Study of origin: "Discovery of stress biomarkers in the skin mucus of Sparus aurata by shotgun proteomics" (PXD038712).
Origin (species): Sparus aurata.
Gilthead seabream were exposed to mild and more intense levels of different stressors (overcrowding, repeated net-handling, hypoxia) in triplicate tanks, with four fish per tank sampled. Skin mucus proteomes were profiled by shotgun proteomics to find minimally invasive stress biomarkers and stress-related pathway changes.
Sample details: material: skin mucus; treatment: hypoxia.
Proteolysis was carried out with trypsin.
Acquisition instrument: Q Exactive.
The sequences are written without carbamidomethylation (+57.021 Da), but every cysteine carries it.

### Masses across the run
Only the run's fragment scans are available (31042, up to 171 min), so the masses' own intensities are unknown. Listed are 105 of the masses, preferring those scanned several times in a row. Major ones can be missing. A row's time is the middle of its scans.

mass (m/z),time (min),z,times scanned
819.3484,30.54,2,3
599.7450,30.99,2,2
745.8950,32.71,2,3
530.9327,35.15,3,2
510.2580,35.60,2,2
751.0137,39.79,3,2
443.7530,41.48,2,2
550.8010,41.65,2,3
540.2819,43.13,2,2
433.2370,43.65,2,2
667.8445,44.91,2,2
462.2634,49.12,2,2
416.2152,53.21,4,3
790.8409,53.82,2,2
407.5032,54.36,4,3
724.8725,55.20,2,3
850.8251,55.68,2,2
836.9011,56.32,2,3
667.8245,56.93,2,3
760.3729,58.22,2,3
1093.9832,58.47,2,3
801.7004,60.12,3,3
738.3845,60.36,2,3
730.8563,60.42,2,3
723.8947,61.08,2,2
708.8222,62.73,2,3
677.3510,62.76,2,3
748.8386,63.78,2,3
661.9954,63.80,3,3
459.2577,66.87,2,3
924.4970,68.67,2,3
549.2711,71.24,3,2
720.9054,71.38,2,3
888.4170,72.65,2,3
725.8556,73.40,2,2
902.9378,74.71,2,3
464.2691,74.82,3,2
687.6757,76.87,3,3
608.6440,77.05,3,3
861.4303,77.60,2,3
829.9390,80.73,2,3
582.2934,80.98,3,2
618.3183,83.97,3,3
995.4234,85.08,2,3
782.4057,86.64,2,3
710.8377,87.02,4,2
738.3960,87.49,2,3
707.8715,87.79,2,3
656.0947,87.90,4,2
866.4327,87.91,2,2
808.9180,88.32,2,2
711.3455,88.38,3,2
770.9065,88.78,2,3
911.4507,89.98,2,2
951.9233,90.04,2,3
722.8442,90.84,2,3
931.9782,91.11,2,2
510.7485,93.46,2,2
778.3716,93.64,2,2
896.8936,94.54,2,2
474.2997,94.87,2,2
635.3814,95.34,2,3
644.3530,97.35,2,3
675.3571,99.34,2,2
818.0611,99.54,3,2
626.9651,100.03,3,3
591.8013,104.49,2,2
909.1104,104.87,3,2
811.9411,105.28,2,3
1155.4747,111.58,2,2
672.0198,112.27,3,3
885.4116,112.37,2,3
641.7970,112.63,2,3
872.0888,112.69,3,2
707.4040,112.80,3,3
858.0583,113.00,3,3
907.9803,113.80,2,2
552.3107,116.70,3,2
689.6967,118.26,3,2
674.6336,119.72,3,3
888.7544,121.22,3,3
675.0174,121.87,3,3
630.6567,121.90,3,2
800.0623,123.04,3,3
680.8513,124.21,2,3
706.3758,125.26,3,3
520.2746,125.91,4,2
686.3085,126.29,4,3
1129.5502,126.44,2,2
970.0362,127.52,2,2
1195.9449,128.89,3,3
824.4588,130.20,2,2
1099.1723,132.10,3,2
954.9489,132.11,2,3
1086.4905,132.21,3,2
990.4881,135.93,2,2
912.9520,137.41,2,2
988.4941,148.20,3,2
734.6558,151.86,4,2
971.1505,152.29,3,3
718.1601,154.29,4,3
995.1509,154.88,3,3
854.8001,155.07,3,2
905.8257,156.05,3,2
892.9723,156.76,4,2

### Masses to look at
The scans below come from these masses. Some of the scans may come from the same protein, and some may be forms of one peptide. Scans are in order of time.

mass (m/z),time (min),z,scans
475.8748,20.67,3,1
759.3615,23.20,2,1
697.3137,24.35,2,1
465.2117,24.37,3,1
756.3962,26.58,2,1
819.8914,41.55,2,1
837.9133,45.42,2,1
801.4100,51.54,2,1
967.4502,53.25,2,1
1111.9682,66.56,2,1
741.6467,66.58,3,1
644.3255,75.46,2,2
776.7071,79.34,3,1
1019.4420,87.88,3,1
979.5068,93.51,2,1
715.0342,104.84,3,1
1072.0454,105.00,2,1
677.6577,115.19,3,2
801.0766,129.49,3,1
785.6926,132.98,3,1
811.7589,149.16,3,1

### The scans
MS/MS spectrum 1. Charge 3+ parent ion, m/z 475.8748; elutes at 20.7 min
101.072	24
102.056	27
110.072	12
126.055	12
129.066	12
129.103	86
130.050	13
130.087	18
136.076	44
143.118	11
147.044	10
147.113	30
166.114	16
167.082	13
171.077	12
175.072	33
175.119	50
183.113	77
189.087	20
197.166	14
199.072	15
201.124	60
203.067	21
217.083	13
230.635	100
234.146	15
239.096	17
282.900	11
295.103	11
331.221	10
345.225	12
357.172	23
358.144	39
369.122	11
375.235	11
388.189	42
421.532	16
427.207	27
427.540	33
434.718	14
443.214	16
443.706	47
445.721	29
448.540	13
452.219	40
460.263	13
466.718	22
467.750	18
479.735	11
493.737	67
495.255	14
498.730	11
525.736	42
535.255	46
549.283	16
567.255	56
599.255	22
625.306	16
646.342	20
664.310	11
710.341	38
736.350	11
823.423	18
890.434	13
Assigned peaks:
* 101.072 = imm(Q)
* 102.056 = a_1+
* 166.114 = y_2++
* 175.119 = y_1+
* 201.124 = a_2+
* 230.635 = y_3++
* 331.221 = y_2+
* 358.144 = b_3-H2O+
* 388.189 = y_6++
* 443.214 = y_7-H2O++
* 443.706 = y_7-NH3++
* 452.219 = y_7++
* 460.263 = y_3+
* 493.737 = y_8-CH4SO++
* 525.736 = y_8++
* 567.255 = y_9-CH4SO++
* 599.255 = y_9++
Peptide call: EVM[+15.9949]M[+15.9949]QAEDERR
Chance of being right: 99%

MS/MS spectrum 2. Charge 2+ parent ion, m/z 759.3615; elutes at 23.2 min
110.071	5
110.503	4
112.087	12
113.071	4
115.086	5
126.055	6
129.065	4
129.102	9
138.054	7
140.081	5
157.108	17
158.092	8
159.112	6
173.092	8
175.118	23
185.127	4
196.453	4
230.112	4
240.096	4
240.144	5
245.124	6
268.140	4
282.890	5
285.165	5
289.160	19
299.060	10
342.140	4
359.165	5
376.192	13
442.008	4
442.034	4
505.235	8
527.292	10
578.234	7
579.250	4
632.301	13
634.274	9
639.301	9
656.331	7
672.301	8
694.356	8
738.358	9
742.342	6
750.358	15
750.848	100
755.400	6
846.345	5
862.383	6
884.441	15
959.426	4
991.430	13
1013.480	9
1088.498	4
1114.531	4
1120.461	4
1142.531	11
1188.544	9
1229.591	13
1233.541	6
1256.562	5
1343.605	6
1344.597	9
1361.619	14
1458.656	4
Assigned peaks:
* 112.087 = imm(R-NH3)
* 157.108 = y_1-H2O+
* 158.092 = y_1-NH3+
* 175.118 = y_1+
* 245.124 = y_2-NH3+
* 268.140 = b_2-NH3+
* 285.165 = b_2+
* 359.165 = y_3-NH3+
* 376.192 = y_3+
* 505.235 = y_4+
* 527.292 = b_4+
* 634.274 = y_5+
* 639.301 = b_5-NH3+
* 656.331 = b_5+
* 672.301 = b_11++
* 750.358 = precursor-H2O++
* 750.848 = precursor-NH3++
* 755.400 = b_6+
* 862.383 = y_7+
* 884.441 = b_7+
* 991.430 = y_8+
* 1013.480 = b_8+
* 1114.531 = a_9+
* 1120.461 = y_9+
* 1142.531 = b_9+
* 1233.541 = y_10+
* 1256.562 = b_10+
* 1343.605 = b_11+
* 1344.597 = y_11-NH3+
* 1361.619 = y_11+
Peptide call: RQLEEVEEENSR
Chance of being right: 99%

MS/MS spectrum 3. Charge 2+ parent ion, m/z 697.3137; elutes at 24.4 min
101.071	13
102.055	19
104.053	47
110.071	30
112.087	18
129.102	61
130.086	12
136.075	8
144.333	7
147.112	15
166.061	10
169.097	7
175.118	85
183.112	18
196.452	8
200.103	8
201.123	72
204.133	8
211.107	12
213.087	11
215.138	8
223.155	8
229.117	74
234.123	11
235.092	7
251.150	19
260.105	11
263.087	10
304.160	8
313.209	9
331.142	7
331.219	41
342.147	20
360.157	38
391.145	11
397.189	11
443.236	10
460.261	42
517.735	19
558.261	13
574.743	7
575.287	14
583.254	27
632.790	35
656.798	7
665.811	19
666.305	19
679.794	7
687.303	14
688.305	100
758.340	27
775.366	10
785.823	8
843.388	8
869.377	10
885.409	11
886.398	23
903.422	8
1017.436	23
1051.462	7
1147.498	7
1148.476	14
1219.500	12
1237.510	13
Against scan 1, this peptide measures about 31.99 Da lighter. Recurring here: scan 1's y_1+, y_2+ and y_3+. Shifted by that mass, divided by the ion's charge: scan 1's y_9++ to 583.254.
Assigned peaks:
* 101.071 = imm(Q)
* 102.055 = a_1+
* 104.053 = imm(M)
* 112.087 = imm(R-NH3)
* 175.118 = y_1+
* 200.103 = internal QA
* 201.123 = a_2+
* 211.107 = b_2-H2O+
* 229.117 = b_2+
* 235.092 = internal MM-CO
* 260.105 = internal MQ
* 263.087 = internal MM
* 313.209 = y_2-H2O+
* 331.142 = internal MQA
* 331.219 = y_2+
* 342.147 = b_3-H2O+
* 360.157 = b_3+
* 391.145 = internal MMQ
* 443.236 = y_3-NH3+
* 460.261 = y_3+
* 517.735 = y_8++
* 558.261 = y_4-NH3+
* 574.743 = y_9-NH3++
* 575.287 = y_4+
* 583.254 = y_9++
* 632.790 = y_10++
* 687.303 = y_5-NH3+
* 688.305 = precursor-H2O++
* 758.340 = y_6-NH3+
* 775.366 = y_6+
* 885.409 = y_7-H2O+
* 886.398 = y_7-NH3+
* 903.422 = y_7+
* 1017.436 = y_8-NH3+
* 1147.498 = y_9-H2O+
* 1148.476 = y_9-NH3+
* 1219.500 = b_10+
Peptide call: EVMMQAEDERR
Chance of being right: 99%

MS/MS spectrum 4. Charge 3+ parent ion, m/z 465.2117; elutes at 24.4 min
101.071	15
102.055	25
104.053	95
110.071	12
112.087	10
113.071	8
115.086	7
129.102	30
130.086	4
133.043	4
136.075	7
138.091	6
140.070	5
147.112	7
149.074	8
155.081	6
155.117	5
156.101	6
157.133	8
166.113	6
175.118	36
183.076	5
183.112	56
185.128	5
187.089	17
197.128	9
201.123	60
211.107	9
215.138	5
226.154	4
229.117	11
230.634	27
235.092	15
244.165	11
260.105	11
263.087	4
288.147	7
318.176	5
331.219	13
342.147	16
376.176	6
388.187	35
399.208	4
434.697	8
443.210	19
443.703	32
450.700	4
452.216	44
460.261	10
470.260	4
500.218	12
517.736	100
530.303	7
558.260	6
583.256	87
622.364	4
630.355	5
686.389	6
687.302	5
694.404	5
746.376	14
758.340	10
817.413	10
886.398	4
Same neutral mass as scan 3, in a different charge state and at about the same time. The peaks in common include that scan's b_2+, y_1+, y_2+, y_3+, y_8++ and y_9++.
Assigned peaks:
* 101.071 = imm(Q)
* 102.055 = a_1+
* 104.053 = imm(M)
* 112.087 = imm(R-NH3)
* 166.113 = y_2++
* 175.118 = y_1+
* 201.123 = a_2+
* 211.107 = b_2-H2O+
* 229.117 = b_2+
* 230.634 = y_3++
* 235.092 = internal MM-CO
* 260.105 = internal MQ
* 263.087 = internal MM
* 288.147 = y_4++
* 331.219 = y_2+
* 342.147 = b_3-H2O+
* 388.187 = y_6++
* 443.210 = y_7-H2O++
* 443.703 = y_7-NH3++
* 452.216 = y_7++
* 460.261 = y_3+
* 517.736 = y_8++
* 558.260 = y_4-NH3+
* 583.256 = y_9++
* 687.302 = y_5-NH3+
* 758.340 = y_6-NH3+
* 886.398 = y_7-NH3+
Peptide call: EVMMQAEDERR
Chance of being right: 99%

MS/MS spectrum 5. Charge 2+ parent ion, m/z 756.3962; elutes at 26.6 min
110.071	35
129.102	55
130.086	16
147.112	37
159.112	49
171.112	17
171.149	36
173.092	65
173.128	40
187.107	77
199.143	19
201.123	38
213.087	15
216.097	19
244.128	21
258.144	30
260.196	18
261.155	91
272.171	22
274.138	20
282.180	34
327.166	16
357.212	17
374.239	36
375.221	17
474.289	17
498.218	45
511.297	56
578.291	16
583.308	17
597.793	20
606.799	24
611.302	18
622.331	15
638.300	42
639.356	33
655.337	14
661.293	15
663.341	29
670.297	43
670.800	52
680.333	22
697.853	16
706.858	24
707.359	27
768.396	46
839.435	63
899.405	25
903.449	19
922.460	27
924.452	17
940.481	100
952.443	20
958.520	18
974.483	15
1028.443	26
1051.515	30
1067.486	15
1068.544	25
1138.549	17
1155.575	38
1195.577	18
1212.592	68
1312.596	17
Assigned peaks:
* 110.071 = imm(H)
* 129.102 = y_1-H2O+
* 130.086 = y_1-NH3+
* 147.112 = y_1+
* 159.112 = a_2+
* 171.112 = internal LG
* 173.092 = internal TA
* 173.128 = internal SL-CO
* 187.107 = b_2+
* 201.123 = internal SL
* 216.097 = internal SQ
* 244.128 = y_2-NH3+
* 258.144 = internal SLG
* 261.155 = y_2+
* 282.180 = b_3-H2O+
* 357.212 = b_4+
* 374.239 = y_3+
* 511.297 = y_4+
* 578.291 = y_10++
* 597.793 = y_11-H2O++
* 606.799 = y_11++
* 622.331 = y_5-NH3+
* 639.356 = y_5+
* 655.337 = b_7-H2O+
* 663.341 = y_12++
* 697.853 = y_13-H2O++
* 706.858 = y_13++
* 707.359 = y_13++ iso1
* 768.396 = y_6+
* 839.435 = y_7+
* 940.481 = y_8+
* 1051.515 = y_9-NH3+
* 1068.544 = y_9+
* 1138.549 = b_11+
* 1155.575 = y_10+
* 1212.592 = y_11+
Peptide call: VSLGSQTAEQHINK
Chance of being right: 99%

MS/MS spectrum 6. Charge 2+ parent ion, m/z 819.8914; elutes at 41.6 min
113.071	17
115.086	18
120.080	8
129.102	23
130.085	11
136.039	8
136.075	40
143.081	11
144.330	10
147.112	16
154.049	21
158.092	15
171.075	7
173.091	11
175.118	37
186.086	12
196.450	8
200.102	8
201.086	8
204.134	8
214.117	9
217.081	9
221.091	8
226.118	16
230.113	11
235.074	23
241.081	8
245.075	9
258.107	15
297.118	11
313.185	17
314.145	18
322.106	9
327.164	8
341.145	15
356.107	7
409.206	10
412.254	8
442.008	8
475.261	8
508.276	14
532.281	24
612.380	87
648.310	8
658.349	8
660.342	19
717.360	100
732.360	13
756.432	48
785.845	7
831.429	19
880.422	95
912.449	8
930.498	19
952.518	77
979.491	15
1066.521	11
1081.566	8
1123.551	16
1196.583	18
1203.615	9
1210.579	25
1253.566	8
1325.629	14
Assigned peaks:
* 158.092 = a_2+
* 175.118 = y_1+
* 186.086 = b_2+
* 297.118 = b_3-NH3+
* 314.145 = b_3+
* 341.145 = internal PQD
* 532.281 = y_9-H2O++
* 612.380 = y_5+
* 952.518 = y_8+
* 1081.566 = y_9+
* 1196.583 = y_10+
* 1325.629 = y_11+
Peptide call: NAQEDEPQDPQLVR
Chance of being right: 99%

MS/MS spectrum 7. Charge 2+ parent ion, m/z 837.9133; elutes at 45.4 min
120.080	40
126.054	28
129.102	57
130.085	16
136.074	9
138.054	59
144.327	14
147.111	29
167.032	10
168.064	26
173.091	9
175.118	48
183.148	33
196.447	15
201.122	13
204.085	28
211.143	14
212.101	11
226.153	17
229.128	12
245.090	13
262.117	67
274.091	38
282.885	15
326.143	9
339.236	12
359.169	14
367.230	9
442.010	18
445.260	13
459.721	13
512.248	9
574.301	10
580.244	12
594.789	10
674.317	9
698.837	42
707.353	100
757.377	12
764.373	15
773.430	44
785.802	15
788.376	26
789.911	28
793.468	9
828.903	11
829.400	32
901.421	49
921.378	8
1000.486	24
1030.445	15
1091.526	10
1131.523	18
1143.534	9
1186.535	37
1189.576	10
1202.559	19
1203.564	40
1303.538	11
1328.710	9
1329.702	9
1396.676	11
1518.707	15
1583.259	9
Assigned peaks:
* 120.080 = imm(F)
* 175.118 = y_1+
* 183.148 = internal PI-CO
* 211.143 = internal PI
* 212.101 = internal NP
* 245.090 = b_2-NH3+
* 262.117 = b_2+
* 359.169 = b_3+
* 367.230 = internal PIGV
* 445.260 = y_3+
* 459.721 = y_7++
* 512.248 = b_5-NH3+
* 574.301 = y_4+
* 698.837 = y_12-NH3++
* 707.353 = y_12++
* 757.377 = b_7+
* 764.373 = y_13++
* 828.903 = precursor-H2O++
* 829.400 = precursor-NH3++
* 1030.445 = y_8-NH3+
* 1186.535 = y_10-NH3+
* 1203.564 = y_10+
* 1396.676 = y_12-NH3+
Peptide call: FNPIGVENTEENRR
Chance of being right: 99%

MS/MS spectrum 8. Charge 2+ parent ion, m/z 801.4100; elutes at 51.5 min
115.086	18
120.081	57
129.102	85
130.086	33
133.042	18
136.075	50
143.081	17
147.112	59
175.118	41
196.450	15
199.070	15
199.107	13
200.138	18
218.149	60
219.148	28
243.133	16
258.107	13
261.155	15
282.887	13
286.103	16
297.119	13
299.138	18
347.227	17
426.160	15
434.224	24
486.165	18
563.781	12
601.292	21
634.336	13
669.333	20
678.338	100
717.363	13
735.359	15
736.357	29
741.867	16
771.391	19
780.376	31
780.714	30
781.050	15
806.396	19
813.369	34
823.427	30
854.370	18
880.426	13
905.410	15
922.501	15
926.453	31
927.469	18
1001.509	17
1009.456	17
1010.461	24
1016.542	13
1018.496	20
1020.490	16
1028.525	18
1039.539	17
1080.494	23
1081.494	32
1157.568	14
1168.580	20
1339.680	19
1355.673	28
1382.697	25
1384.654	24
Assigned peaks:
* 129.102 = y_1-H2O+
* 130.086 = y_1-NH3+
* 147.112 = y_1+
* 200.138 = y_2-H2O+
* 218.149 = y_2+
* 434.224 = y_4+
* 601.292 = b_5+
* 813.369 = b_7+
* 926.453 = b_8+
* 1001.509 = y_9+
* 1039.539 = b_9+
* 1168.580 = b_10+
* 1384.654 = b_12+
Peptide call: SREVEPDILESEAK
Chance of being right: 90%

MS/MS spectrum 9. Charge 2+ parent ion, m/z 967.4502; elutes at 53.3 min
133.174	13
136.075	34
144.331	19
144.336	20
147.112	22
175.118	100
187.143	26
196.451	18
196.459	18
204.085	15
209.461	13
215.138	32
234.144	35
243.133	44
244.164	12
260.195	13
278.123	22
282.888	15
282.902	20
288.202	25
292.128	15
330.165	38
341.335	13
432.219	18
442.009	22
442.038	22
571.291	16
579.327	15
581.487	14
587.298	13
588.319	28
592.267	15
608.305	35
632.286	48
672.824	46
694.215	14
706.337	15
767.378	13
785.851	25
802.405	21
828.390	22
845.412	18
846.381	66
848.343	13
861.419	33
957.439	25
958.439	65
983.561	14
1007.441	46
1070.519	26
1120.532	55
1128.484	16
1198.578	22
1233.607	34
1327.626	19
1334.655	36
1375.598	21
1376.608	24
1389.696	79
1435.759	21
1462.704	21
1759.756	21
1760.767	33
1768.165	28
Assigned peaks:
* 175.118 = y_1+
* 215.138 = a_2+
* 243.133 = b_2+
* 330.165 = b_3+
* 432.219 = y_3+
* 571.291 = y_4-NH3+
* 588.319 = y_4+
* 608.305 = y_9++
* 672.824 = y_10++
* 828.390 = y_6-NH3+
* 845.412 = y_6+
* 846.381 = y_13++
* 957.439 = y_7-NH3+
* 958.439 = precursor-H2O++
* 1070.519 = y_8-NH3+
* 1198.578 = y_9-NH3+
* 1327.626 = y_10-NH3+
Peptide call: IESMEEQLEQERQER
Chance of being right: 99%

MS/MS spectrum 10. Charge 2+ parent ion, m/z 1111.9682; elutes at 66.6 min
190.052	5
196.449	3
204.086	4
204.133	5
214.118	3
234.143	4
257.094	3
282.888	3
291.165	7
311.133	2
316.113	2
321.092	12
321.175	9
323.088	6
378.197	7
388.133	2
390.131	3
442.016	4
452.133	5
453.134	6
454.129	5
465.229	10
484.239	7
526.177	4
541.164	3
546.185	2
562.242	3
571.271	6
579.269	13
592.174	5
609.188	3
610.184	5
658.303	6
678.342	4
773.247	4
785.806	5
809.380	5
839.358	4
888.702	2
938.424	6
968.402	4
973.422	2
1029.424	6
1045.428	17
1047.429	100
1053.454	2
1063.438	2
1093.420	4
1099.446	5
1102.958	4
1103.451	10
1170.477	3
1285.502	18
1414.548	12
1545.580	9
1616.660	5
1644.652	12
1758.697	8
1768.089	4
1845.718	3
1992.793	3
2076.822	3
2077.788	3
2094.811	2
Assigned peaks:
* 204.133 = y_2+
* 214.118 = internal VN
* 291.165 = y_3+
* 311.133 = b_3+
* 316.113 = internal ADE
* 378.197 = y_4+
* 465.229 = y_5+
* 562.242 = y_6-NH3+
* 579.269 = y_6+
* 678.342 = y_7+
* 809.380 = y_8+
* 839.358 = b_7+
* 938.424 = y_9+
* 968.402 = b_8+
* 1047.429 = y_19-H2O++
* 1053.454 = y_10+
* 1099.446 = b_9+
* 1102.958 = precursor-H2O++
* 1103.451 = precursor-NH3++
* 1170.477 = b_10+
* 1285.502 = b_11+
* 1414.548 = b_12+
* 1545.580 = b_13+
* 1616.660 = a_14+
* 1644.652 = b_14+
* 1758.697 = b_15+
* 1845.718 = b_16+
* 2076.822 = b_19+
Peptide call: [-17.0265]-QAQQERDEMADEMVNSSSGK
Chance of being right: 99%

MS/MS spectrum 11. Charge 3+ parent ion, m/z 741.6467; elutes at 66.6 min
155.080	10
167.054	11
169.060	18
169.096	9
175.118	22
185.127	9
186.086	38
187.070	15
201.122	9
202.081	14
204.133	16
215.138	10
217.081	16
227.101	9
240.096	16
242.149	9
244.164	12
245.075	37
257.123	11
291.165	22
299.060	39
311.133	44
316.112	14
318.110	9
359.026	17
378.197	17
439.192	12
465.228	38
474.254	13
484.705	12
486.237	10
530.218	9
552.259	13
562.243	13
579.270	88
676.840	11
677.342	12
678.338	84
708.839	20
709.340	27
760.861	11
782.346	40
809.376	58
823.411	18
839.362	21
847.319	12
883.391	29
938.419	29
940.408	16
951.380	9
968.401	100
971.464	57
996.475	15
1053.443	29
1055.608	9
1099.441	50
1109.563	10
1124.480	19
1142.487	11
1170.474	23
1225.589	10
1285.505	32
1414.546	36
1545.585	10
The same neutral mass as scan 10, at another charge and at about the same time. Shared peaks include that scan's y_3+, y_4+, y_5+, y_6+, y_7+, y_8+, y_9+ and y_10+.
Assigned peaks:
* 155.080 = a_2+
* 187.070 = internal AD
* 202.081 = internal NS
* 204.133 = y_2+
* 217.081 = internal DE-CO
* 245.075 = internal DE
* 257.123 = internal QQ
* 291.165 = y_3+
* 311.133 = b_3+
* 316.112 = internal ADE
* 318.110 = internal MAD
* 378.197 = y_4+
* 439.192 = b_4+
* 465.228 = y_5+
* 484.705 = b_8++
* 530.218 = internal ERDE
* 562.243 = y_6-NH3+
* 579.270 = y_6+
* 678.338 = y_7+
* 809.376 = y_8+
* 839.362 = b_7+
* 938.419 = y_9+
* 940.408 = a_8+
* 951.380 = b_8-NH3+
* 968.401 = b_8+
* 1053.443 = y_10+
* 1099.441 = b_9+
* 1124.480 = y_11+
* 1142.487 = a_10+
* 1170.474 = b_10+
* 1285.505 = b_11+
* 1414.546 = b_12+
* 1545.585 = b_13+
Peptide call: [-17.0265]-QAQQERDEMADEMVNSSSGK
Chance of being right: 99%

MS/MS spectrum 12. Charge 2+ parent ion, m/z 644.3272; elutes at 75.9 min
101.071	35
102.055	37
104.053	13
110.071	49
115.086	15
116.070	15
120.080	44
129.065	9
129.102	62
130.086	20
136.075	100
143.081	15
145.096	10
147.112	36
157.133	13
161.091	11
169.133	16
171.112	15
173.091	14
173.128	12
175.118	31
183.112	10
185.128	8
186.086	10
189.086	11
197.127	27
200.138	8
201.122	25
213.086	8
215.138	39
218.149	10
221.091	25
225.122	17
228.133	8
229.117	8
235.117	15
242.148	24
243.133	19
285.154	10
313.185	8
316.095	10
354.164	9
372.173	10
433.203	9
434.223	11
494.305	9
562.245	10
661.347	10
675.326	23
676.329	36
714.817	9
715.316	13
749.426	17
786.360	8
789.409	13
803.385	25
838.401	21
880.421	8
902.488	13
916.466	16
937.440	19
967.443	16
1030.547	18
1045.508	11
Assigned peaks:
* 101.071 = imm(Q)
* 102.055 = a_1+
* 175.118 = y_1+
* 215.138 = a_2+
* 225.122 = b_2-H2O+
* 243.133 = b_2+
* 354.164 = b_3-H2O+
* 372.173 = b_3+
* 433.203 = y_3+
* 562.245 = y_4+
* 675.326 = y_5+
* 786.360 = y_6-NH3+
* 803.385 = y_6+
* 916.466 = y_7+
* 1045.508 = y_8+
Peptide call: ELEIQLEEER
Chance of being right: 99%

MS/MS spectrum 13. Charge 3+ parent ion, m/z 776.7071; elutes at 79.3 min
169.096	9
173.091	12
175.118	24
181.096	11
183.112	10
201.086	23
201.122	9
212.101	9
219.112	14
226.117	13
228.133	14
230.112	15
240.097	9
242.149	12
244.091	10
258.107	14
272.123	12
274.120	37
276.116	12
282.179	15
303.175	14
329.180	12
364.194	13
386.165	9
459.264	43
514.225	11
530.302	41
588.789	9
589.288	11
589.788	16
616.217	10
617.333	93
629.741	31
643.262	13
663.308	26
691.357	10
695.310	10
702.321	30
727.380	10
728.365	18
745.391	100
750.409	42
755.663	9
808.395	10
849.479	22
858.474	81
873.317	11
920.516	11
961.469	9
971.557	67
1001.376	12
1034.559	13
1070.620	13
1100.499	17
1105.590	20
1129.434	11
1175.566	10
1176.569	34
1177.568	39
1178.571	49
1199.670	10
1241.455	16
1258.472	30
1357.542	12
Assigned peaks:
* 173.091 = a_2+
* 175.118 = y_1+
* 201.086 = b_2+
* 228.133 = internal VQ
* 230.112 = internal QE-CO
* 240.097 = internal QE-H2O
* 242.149 = internal LQ
* 244.091 = internal DQ
* 258.107 = internal QE
* 272.123 = b_3+
* 303.175 = y_2+
* 329.180 = internal LQS
* 364.194 = y_7-H2O++
* 386.165 = b_4+
* 459.264 = y_4+
* 514.225 = b_5+
* 530.302 = y_5+
* 617.333 = y_6+
* 643.262 = b_6+
* 727.380 = y_7-H2O+
* 728.365 = y_7-NH3+
* 745.391 = y_7+
* 858.474 = y_8+
* 873.317 = b_8+
* 971.557 = y_9+
* 1001.376 = b_9+
* 1070.620 = y_10+
* 1129.434 = b_10+
* 1199.670 = y_11+
* 1241.455 = b_11-NH3+
* 1258.472 = b_11+
* 1357.542 = b_12+
Peptide call: AEANQEDDQQEVLLQSAGVQR
Chance of being right: 99%

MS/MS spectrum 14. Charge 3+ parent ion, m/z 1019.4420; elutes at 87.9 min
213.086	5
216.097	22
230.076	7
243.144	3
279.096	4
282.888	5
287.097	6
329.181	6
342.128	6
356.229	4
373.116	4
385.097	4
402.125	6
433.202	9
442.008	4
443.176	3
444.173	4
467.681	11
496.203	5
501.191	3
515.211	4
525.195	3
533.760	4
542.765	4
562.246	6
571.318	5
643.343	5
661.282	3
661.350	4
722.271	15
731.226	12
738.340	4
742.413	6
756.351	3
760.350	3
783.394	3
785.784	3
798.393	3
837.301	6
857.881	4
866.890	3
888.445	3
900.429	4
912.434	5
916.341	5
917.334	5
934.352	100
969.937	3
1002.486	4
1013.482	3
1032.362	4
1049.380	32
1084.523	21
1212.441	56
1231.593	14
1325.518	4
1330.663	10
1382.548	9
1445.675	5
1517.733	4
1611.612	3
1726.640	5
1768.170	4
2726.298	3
Assigned peaks:
* 213.086 = internal PD
* 216.097 = b_2+
* 230.076 = internal DN
* 243.144 = internal GGK
* 279.096 = internal YD
* 287.097 = internal NDG
* 329.181 = b_3+
* 342.128 = internal PDE
* 356.229 = internal IGGK
* 373.116 = internal PDC
* 402.125 = internal DNDG
* 433.202 = y_4+
* 443.176 = internal PDET
* 444.173 = internal VDND
* 467.681 = y_8++
* 525.195 = y_9++
* 533.760 = b_11-H2O++
* 542.765 = b_11++
* 562.246 = y_5+
* 571.318 = b_6+
* 661.282 = internal PDETAF
* 722.271 = y_6+
* 731.226 = internal PDCEND
* 783.394 = b_8+
* 837.301 = y_7+
* 857.881 = b_17-NH3++
* 912.434 = b_9+
* 916.341 = y_8-H2O+
* 917.334 = y_8-NH3+
* 934.352 = y_8+
* 1013.482 = b_10+
* 1032.362 = y_9-NH3+
* 1049.380 = y_9+
* 1084.523 = b_11+
* 1212.441 = y_10+
* 1231.593 = b_12+
* 1325.518 = y_11+
* 1330.663 = b_13+
* 1382.548 = y_12+
* 1445.675 = b_14+
* 1611.612 = y_14+
* 1726.640 = y_15+
Peptide call: TNIGGKPDETAFVDNDGIYDPDCENDGK
Chance of being right: 99%

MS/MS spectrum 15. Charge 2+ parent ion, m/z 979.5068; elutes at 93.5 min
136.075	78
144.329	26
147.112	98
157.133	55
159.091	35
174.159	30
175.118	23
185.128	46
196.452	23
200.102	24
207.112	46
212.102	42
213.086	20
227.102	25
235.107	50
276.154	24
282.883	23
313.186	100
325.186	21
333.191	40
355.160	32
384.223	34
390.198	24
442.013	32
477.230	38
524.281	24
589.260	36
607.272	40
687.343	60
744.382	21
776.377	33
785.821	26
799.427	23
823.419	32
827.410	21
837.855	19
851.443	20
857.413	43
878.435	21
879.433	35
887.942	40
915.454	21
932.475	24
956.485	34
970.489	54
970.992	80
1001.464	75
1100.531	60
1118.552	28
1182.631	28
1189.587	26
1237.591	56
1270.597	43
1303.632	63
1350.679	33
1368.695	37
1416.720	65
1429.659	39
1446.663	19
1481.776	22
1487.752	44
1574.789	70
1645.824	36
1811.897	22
Assigned peaks:
* 147.112 = y_1+
* 157.133 = a_2+
* 159.091 = imm(W)
* 185.128 = b_2+
* 200.102 = internal QA
* 276.154 = y_2+
* 313.186 = b_3+
* 384.223 = b_4+
* 390.198 = y_3+
* 477.230 = y_4+
* 524.281 = b_6-H2O+
* 744.382 = y_13++
* 776.377 = y_7+
* 823.419 = y_15++
* 878.435 = y_16-H2O++
* 915.454 = y_8-NH3+
* 932.475 = y_8+
* 970.489 = precursor-H2O++
* 970.992 = precursor-NH3++
* 1118.552 = y_9+
* 1182.631 = b_11+
* 1189.587 = y_10+
* 1303.632 = y_11+
* 1350.679 = b_13-H2O+
* 1368.695 = b_13+
* 1416.720 = y_12+
* 1481.776 = b_14+
* 1487.752 = y_13+
* 1574.789 = y_14+
* 1645.824 = y_15+
* 1811.897 = b_17+
Peptide call: ALQASALNAWRGELSNEK
Chance of being right: 99%

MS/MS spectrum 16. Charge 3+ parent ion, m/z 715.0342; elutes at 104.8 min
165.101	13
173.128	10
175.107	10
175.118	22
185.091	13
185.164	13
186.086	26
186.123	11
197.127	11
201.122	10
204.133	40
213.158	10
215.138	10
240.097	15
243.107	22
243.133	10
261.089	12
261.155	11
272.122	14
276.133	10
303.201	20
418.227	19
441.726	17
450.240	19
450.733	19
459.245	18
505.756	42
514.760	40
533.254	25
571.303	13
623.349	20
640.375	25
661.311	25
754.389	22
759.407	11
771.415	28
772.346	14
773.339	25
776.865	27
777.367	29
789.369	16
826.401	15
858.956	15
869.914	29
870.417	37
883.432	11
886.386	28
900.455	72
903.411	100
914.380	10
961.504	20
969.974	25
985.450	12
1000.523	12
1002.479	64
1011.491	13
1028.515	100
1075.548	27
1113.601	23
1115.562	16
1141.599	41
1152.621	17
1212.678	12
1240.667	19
Assigned peaks:
* 185.164 = internal LV-CO
* 186.123 = y_2-H2O+
* 204.133 = y_2+
* 213.158 = internal LV
* 215.138 = internal LE-CO
* 243.107 = internal NQ
* 243.133 = internal LE
* 261.089 = internal EM
* 272.122 = internal DVG
* 303.201 = y_3+
* 418.227 = y_4+
* 441.726 = b_7-H2O++
* 450.733 = b_7++
* 505.756 = b_8-H2O++
* 514.760 = b_8++
* 533.254 = y_5+
* 571.303 = b_9++
* 623.349 = b_5-NH3+
* 640.375 = b_5+
* 661.311 = y_6+
* 754.389 = b_6-NH3+
* 771.415 = b_6+
* 772.346 = y_7-NH3+
* 789.369 = y_7+
* 883.432 = b_7-NH3+
* 886.386 = y_8-NH3+
* 900.455 = b_7+
* 903.411 = y_8+
* 985.450 = y_9-NH3+
* 1000.523 = a_8+
* 1002.479 = y_9+
* 1011.491 = b_8-NH3+
* 1028.515 = b_8+
* 1113.601 = a_9+
* 1115.562 = y_10+
* 1141.599 = b_9+
* 1212.678 = a_10+
* 1240.667 = b_10+
Peptide call: QLRLEMEQLVNQQDDVGK
Chance of being right: 99%

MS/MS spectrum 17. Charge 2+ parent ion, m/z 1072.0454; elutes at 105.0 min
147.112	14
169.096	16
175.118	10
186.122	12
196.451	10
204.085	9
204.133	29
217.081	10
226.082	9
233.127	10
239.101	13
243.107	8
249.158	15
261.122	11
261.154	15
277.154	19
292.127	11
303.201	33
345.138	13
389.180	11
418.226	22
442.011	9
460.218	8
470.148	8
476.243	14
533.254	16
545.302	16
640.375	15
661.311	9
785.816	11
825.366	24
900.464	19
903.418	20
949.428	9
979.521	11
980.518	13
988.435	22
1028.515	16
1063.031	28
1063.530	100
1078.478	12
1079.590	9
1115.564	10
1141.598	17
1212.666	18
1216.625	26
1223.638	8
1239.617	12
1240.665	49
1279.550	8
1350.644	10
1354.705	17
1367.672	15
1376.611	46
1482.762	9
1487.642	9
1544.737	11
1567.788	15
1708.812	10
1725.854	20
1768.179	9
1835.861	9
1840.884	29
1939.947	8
Same neutral mass as scan 16, at another charge and at about the same time. Recurring here: that scan's b_10+, y_2+, y_3+, y_4+, y_5+, y_6+, y_8+ and y_10+.
Assigned peaks:
* 147.112 = y_1+
* 186.122 = y_2-H2O+
* 204.133 = y_2+
* 243.107 = internal NQ
* 303.201 = y_3+
* 418.226 = y_4+
* 533.254 = y_5+
* 640.375 = b_5+
* 661.311 = y_6+
* 900.464 = b_7+
* 903.418 = y_8+
* 1028.515 = b_8+
* 1063.031 = precursor-H2O++
* 1063.530 = precursor-NH3++
* 1115.564 = y_10+
* 1141.598 = b_9+
* 1212.666 = a_10+
* 1223.638 = b_10-NH3+
* 1240.665 = b_10+
* 1354.705 = b_11+
* 1482.762 = b_12+
* 1708.812 = b_14-NH3+
* 1725.854 = b_14+
* 1840.884 = b_15+
* 1939.947 = b_16+
Peptide call: QLRLEMEQLVNQQDDVGK
Chance of being right: 99%

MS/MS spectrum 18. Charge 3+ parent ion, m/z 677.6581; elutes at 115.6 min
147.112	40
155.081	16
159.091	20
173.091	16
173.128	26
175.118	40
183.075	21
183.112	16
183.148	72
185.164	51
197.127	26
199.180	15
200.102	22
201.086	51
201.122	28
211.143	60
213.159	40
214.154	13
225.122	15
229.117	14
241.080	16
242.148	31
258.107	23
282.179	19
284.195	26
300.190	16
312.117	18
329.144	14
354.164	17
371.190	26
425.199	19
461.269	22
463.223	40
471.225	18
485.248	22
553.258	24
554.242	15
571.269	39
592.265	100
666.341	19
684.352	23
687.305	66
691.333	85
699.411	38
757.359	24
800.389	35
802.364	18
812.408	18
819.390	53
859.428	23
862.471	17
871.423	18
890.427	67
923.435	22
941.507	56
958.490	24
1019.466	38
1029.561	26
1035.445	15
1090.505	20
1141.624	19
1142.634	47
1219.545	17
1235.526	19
Assigned peaks:
* 175.118 = y_1+
* 214.154 = a_2+
* 225.122 = b_2-NH3+
* 242.148 = b_2+
* 329.144 = internal QEA
* 354.164 = b_3-NH3+
* 371.190 = b_3+
* 425.199 = b_4-NH3+
* 463.223 = y_4+
* 553.258 = b_5-H2O+
* 554.242 = b_5-NH3+
* 571.269 = b_5+
* 592.265 = y_5+
* 666.341 = b_6-H2O+
* 684.352 = b_6+
* 691.333 = y_6+
* 802.364 = y_7-NH3+
* 812.408 = b_7+
* 819.390 = y_7+
* 890.427 = y_8+
* 923.435 = b_8-H2O+
* 1019.466 = y_9+
* 1090.505 = y_10+
* 1219.545 = y_11+
Peptide call: QLEAELQEAEAQVENSSR
Chance of being right: 99%

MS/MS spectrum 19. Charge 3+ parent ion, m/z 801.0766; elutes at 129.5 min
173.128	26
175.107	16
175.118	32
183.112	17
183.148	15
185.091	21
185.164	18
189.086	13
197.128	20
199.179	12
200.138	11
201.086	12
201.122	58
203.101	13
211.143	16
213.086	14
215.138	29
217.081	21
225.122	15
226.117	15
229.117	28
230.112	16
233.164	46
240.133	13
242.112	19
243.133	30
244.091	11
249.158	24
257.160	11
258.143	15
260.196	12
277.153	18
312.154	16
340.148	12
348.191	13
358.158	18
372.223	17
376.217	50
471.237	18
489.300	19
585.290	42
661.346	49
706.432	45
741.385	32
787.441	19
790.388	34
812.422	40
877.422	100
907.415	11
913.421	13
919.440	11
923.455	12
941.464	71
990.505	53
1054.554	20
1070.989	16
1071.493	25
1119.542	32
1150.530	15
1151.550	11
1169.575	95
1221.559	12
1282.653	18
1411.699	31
Assigned peaks:
* 189.086 = internal SE-CO
* 197.128 = internal IT-H2O
* 201.086 = internal AE
* 201.122 = a_2+
* 215.138 = internal IT
* 217.081 = internal SE
* 225.122 = internal EL-H2O
* 229.117 = b_2+
* 230.112 = internal TQ
* 242.112 = b_4-NH3++
* 243.133 = internal EL
* 244.091 = internal DQ
* 257.160 = y_2-H2O+
* 258.143 = y_2-NH3+
* 340.148 = internal ELD-H2O
* 358.158 = internal ELD
* 376.217 = y_3+
* 471.237 = b_8++
* 489.300 = y_4+
* 585.290 = b_10++
* 661.346 = y_6+
* 741.385 = b_6+
* 790.388 = y_7+
* 812.422 = b_7+
* 877.422 = y_8+
* 923.455 = b_8-H2O+
* 941.464 = b_8+
* 990.505 = y_9+
* 1054.554 = b_9+
* 1119.542 = y_10+
* 1169.575 = b_10+
* 1282.653 = b_11+
* 1411.699 = b_12+
Peptide call: EVRDQLAELDLELSEGDITQK
Chance of being right: 99%

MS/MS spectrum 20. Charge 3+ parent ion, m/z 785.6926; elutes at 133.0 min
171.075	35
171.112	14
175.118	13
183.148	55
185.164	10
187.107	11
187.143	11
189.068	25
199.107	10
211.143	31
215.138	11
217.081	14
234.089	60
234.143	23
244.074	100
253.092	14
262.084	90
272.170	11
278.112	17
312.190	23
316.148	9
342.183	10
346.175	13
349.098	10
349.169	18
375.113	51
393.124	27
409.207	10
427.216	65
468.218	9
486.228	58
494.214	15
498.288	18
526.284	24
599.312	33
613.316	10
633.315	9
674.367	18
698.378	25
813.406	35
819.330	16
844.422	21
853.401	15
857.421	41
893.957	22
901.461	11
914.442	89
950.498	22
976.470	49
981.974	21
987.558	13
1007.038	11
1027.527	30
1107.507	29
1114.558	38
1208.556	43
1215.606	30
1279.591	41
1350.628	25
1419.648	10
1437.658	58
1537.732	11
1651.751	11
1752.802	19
Assigned peaks:
* 183.148 = internal PI-CO
* 187.107 = internal VS
* 187.143 = internal IT-CO
* 211.143 = internal PI
* 215.138 = internal IT
* 217.081 = internal TD
* 234.089 = a_2+
* 234.143 = y_2+
* 244.074 = b_2-H2O+
* 253.092 = internal HD
* 262.084 = b_2+
* 312.190 = internal PIT
* 316.148 = internal TDV
* 342.183 = internal MPI
* 349.169 = y_3+
* 375.113 = b_3-H2O+
* 393.124 = b_3+
* 427.216 = internal PITD
* 468.218 = y_4-H2O+
* 486.228 = y_4+
* 526.284 = internal PITDV
* 599.312 = y_5+
* 613.316 = internal PITDVS
* 698.378 = y_6+
* 813.406 = y_7+
* 819.330 = b_7+
* 976.470 = y_8+
* 981.974 = y_18++
* 1107.507 = y_9+
* 1208.556 = y_10+
* 1279.591 = y_11+
* 1350.628 = y_12+
* 1419.648 = y_13-H2O+
* 1437.658 = y_13+
* 1651.751 = y_15+
* 1752.802 = y_16+
Peptide call: CTMPITDVSAATMYDVLHDSK
Chance of being right: 99%

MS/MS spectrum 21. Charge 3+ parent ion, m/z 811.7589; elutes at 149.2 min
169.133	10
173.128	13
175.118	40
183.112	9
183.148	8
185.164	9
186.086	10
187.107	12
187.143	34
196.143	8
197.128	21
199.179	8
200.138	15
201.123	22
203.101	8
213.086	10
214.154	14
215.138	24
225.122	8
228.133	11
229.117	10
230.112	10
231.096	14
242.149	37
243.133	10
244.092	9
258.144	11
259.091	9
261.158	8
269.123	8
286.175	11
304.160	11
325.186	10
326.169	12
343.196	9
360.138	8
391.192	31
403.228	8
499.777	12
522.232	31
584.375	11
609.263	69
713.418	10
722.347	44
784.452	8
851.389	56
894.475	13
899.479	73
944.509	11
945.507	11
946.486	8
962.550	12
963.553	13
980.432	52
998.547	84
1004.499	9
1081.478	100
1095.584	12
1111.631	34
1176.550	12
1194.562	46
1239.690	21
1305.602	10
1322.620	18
Assigned peaks:
* 173.128 = internal LS-CO
* 175.118 = y_1+
* 183.112 = internal LS-H2O
* 187.143 = internal TL-CO
* 197.128 = internal TL-H2O
* 201.123 = internal LS
* 203.101 = internal TE-CO
* 213.086 = internal TE-H2O
* 214.154 = internal IQ-CO
* 215.138 = internal TL
* 225.122 = internal LE-H2O
* 230.112 = internal QT
* 231.096 = internal TE
* 242.149 = internal IQ
* 243.133 = internal LE
* 259.091 = internal EE
* 304.160 = y_2+
* 325.186 = internal IQT-H2O
* 343.196 = internal IQT
* 360.138 = internal TEE
* 391.192 = y_3+
* 499.777 = b_9++
* 522.232 = y_4+
* 584.375 = b_5+
* 609.263 = y_5+
* 713.418 = b_6+
* 722.347 = y_6+
* 784.452 = b_7+
* 851.389 = y_7+
* 899.479 = b_8+
* 980.432 = y_8+
* 998.547 = b_9+
* 1081.478 = y_9+
* 1111.631 = b_10+
* 1176.550 = y_10-H2O+
* 1194.562 = y_10+
* 1239.690 = b_11+
* 1305.602 = y_11-NH3+
* 1322.620 = y_11+
Peptide call: KIQTLEADVLQLTEELSMSER
Chance of being right: 99%

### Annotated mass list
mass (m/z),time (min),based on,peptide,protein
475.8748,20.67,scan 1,EVM[+15.9949]M[+15.9949]QAEDERR,myh14
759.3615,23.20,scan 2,RQLEEVEEENSR,myh14
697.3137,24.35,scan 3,EVMMQAEDERR,myh14
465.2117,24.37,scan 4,EVMMQAEDERR,myh14
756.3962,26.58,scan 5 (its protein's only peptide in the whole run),VSLGSQTAEQHINK,Ig-like domain-containing protein (A0A671Z0T2) (rests on one peptide)
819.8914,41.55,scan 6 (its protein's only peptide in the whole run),NAQEDEPQDPQLVR,pbx2 (rests on one peptide)
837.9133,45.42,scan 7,FNPIGVENTEENRR,ALDOC
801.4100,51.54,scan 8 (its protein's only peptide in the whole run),SREVEPDILESEAK,RAB3GAP2 (rests on one peptide)
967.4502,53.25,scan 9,IESMEEQLEQERQER,myh14
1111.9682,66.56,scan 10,[-17.0265]-QAQQERDEMADEMVNSSSGK,myh14
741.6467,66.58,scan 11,[-17.0265]-QAQQERDEMADEMVNSSSGK,myh14
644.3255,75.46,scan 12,ELEIQLEEER,myh14
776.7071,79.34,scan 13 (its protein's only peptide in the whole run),AEANQEDDQQEVLLQSAGVQR,ppm1f (rests on one peptide)
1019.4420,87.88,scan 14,TNIGGKPDETAFVDNDGIYDPDCENDGK,EPCAM
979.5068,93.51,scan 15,ALQASALNAWRGELSNEK,ALDOC
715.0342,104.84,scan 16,QLRLEMEQLVNQQDDVGK,myh14
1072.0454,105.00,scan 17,QLRLEMEQLVNQQDDVGK,myh14
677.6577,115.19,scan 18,QLEAELQEAEAQVENSSR,myh14
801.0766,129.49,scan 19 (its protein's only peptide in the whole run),EVRDQLAELDLELSEGDITQK,dip2bb (rests on one peptide)
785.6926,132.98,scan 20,CTMPITDVSAATMYDVLHDSK,stard14
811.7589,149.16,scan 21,KIQTLEADVLQLTEELSMSER,myh14

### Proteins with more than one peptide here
- Scans 1, 2, 3, 4, 9, 10, 11, 12, 16, 17, 18 and 21: 8 peptides of Myosin-10-like (myh14, A0A671X426). These scans cover residues 1552-1569, 1644-1653, 1665-1682, 1725-1745, 1749-1768, 1867-1881, 1897-1907 and 1928-1939 of its 2039 residues.
- Scans 7 and 15: 2 peptides of Fructose-bisphosphate aldolase (ALDOC, A0A671WRF5). These scans cover residues 105-118 and 366-383 of its 424 residues.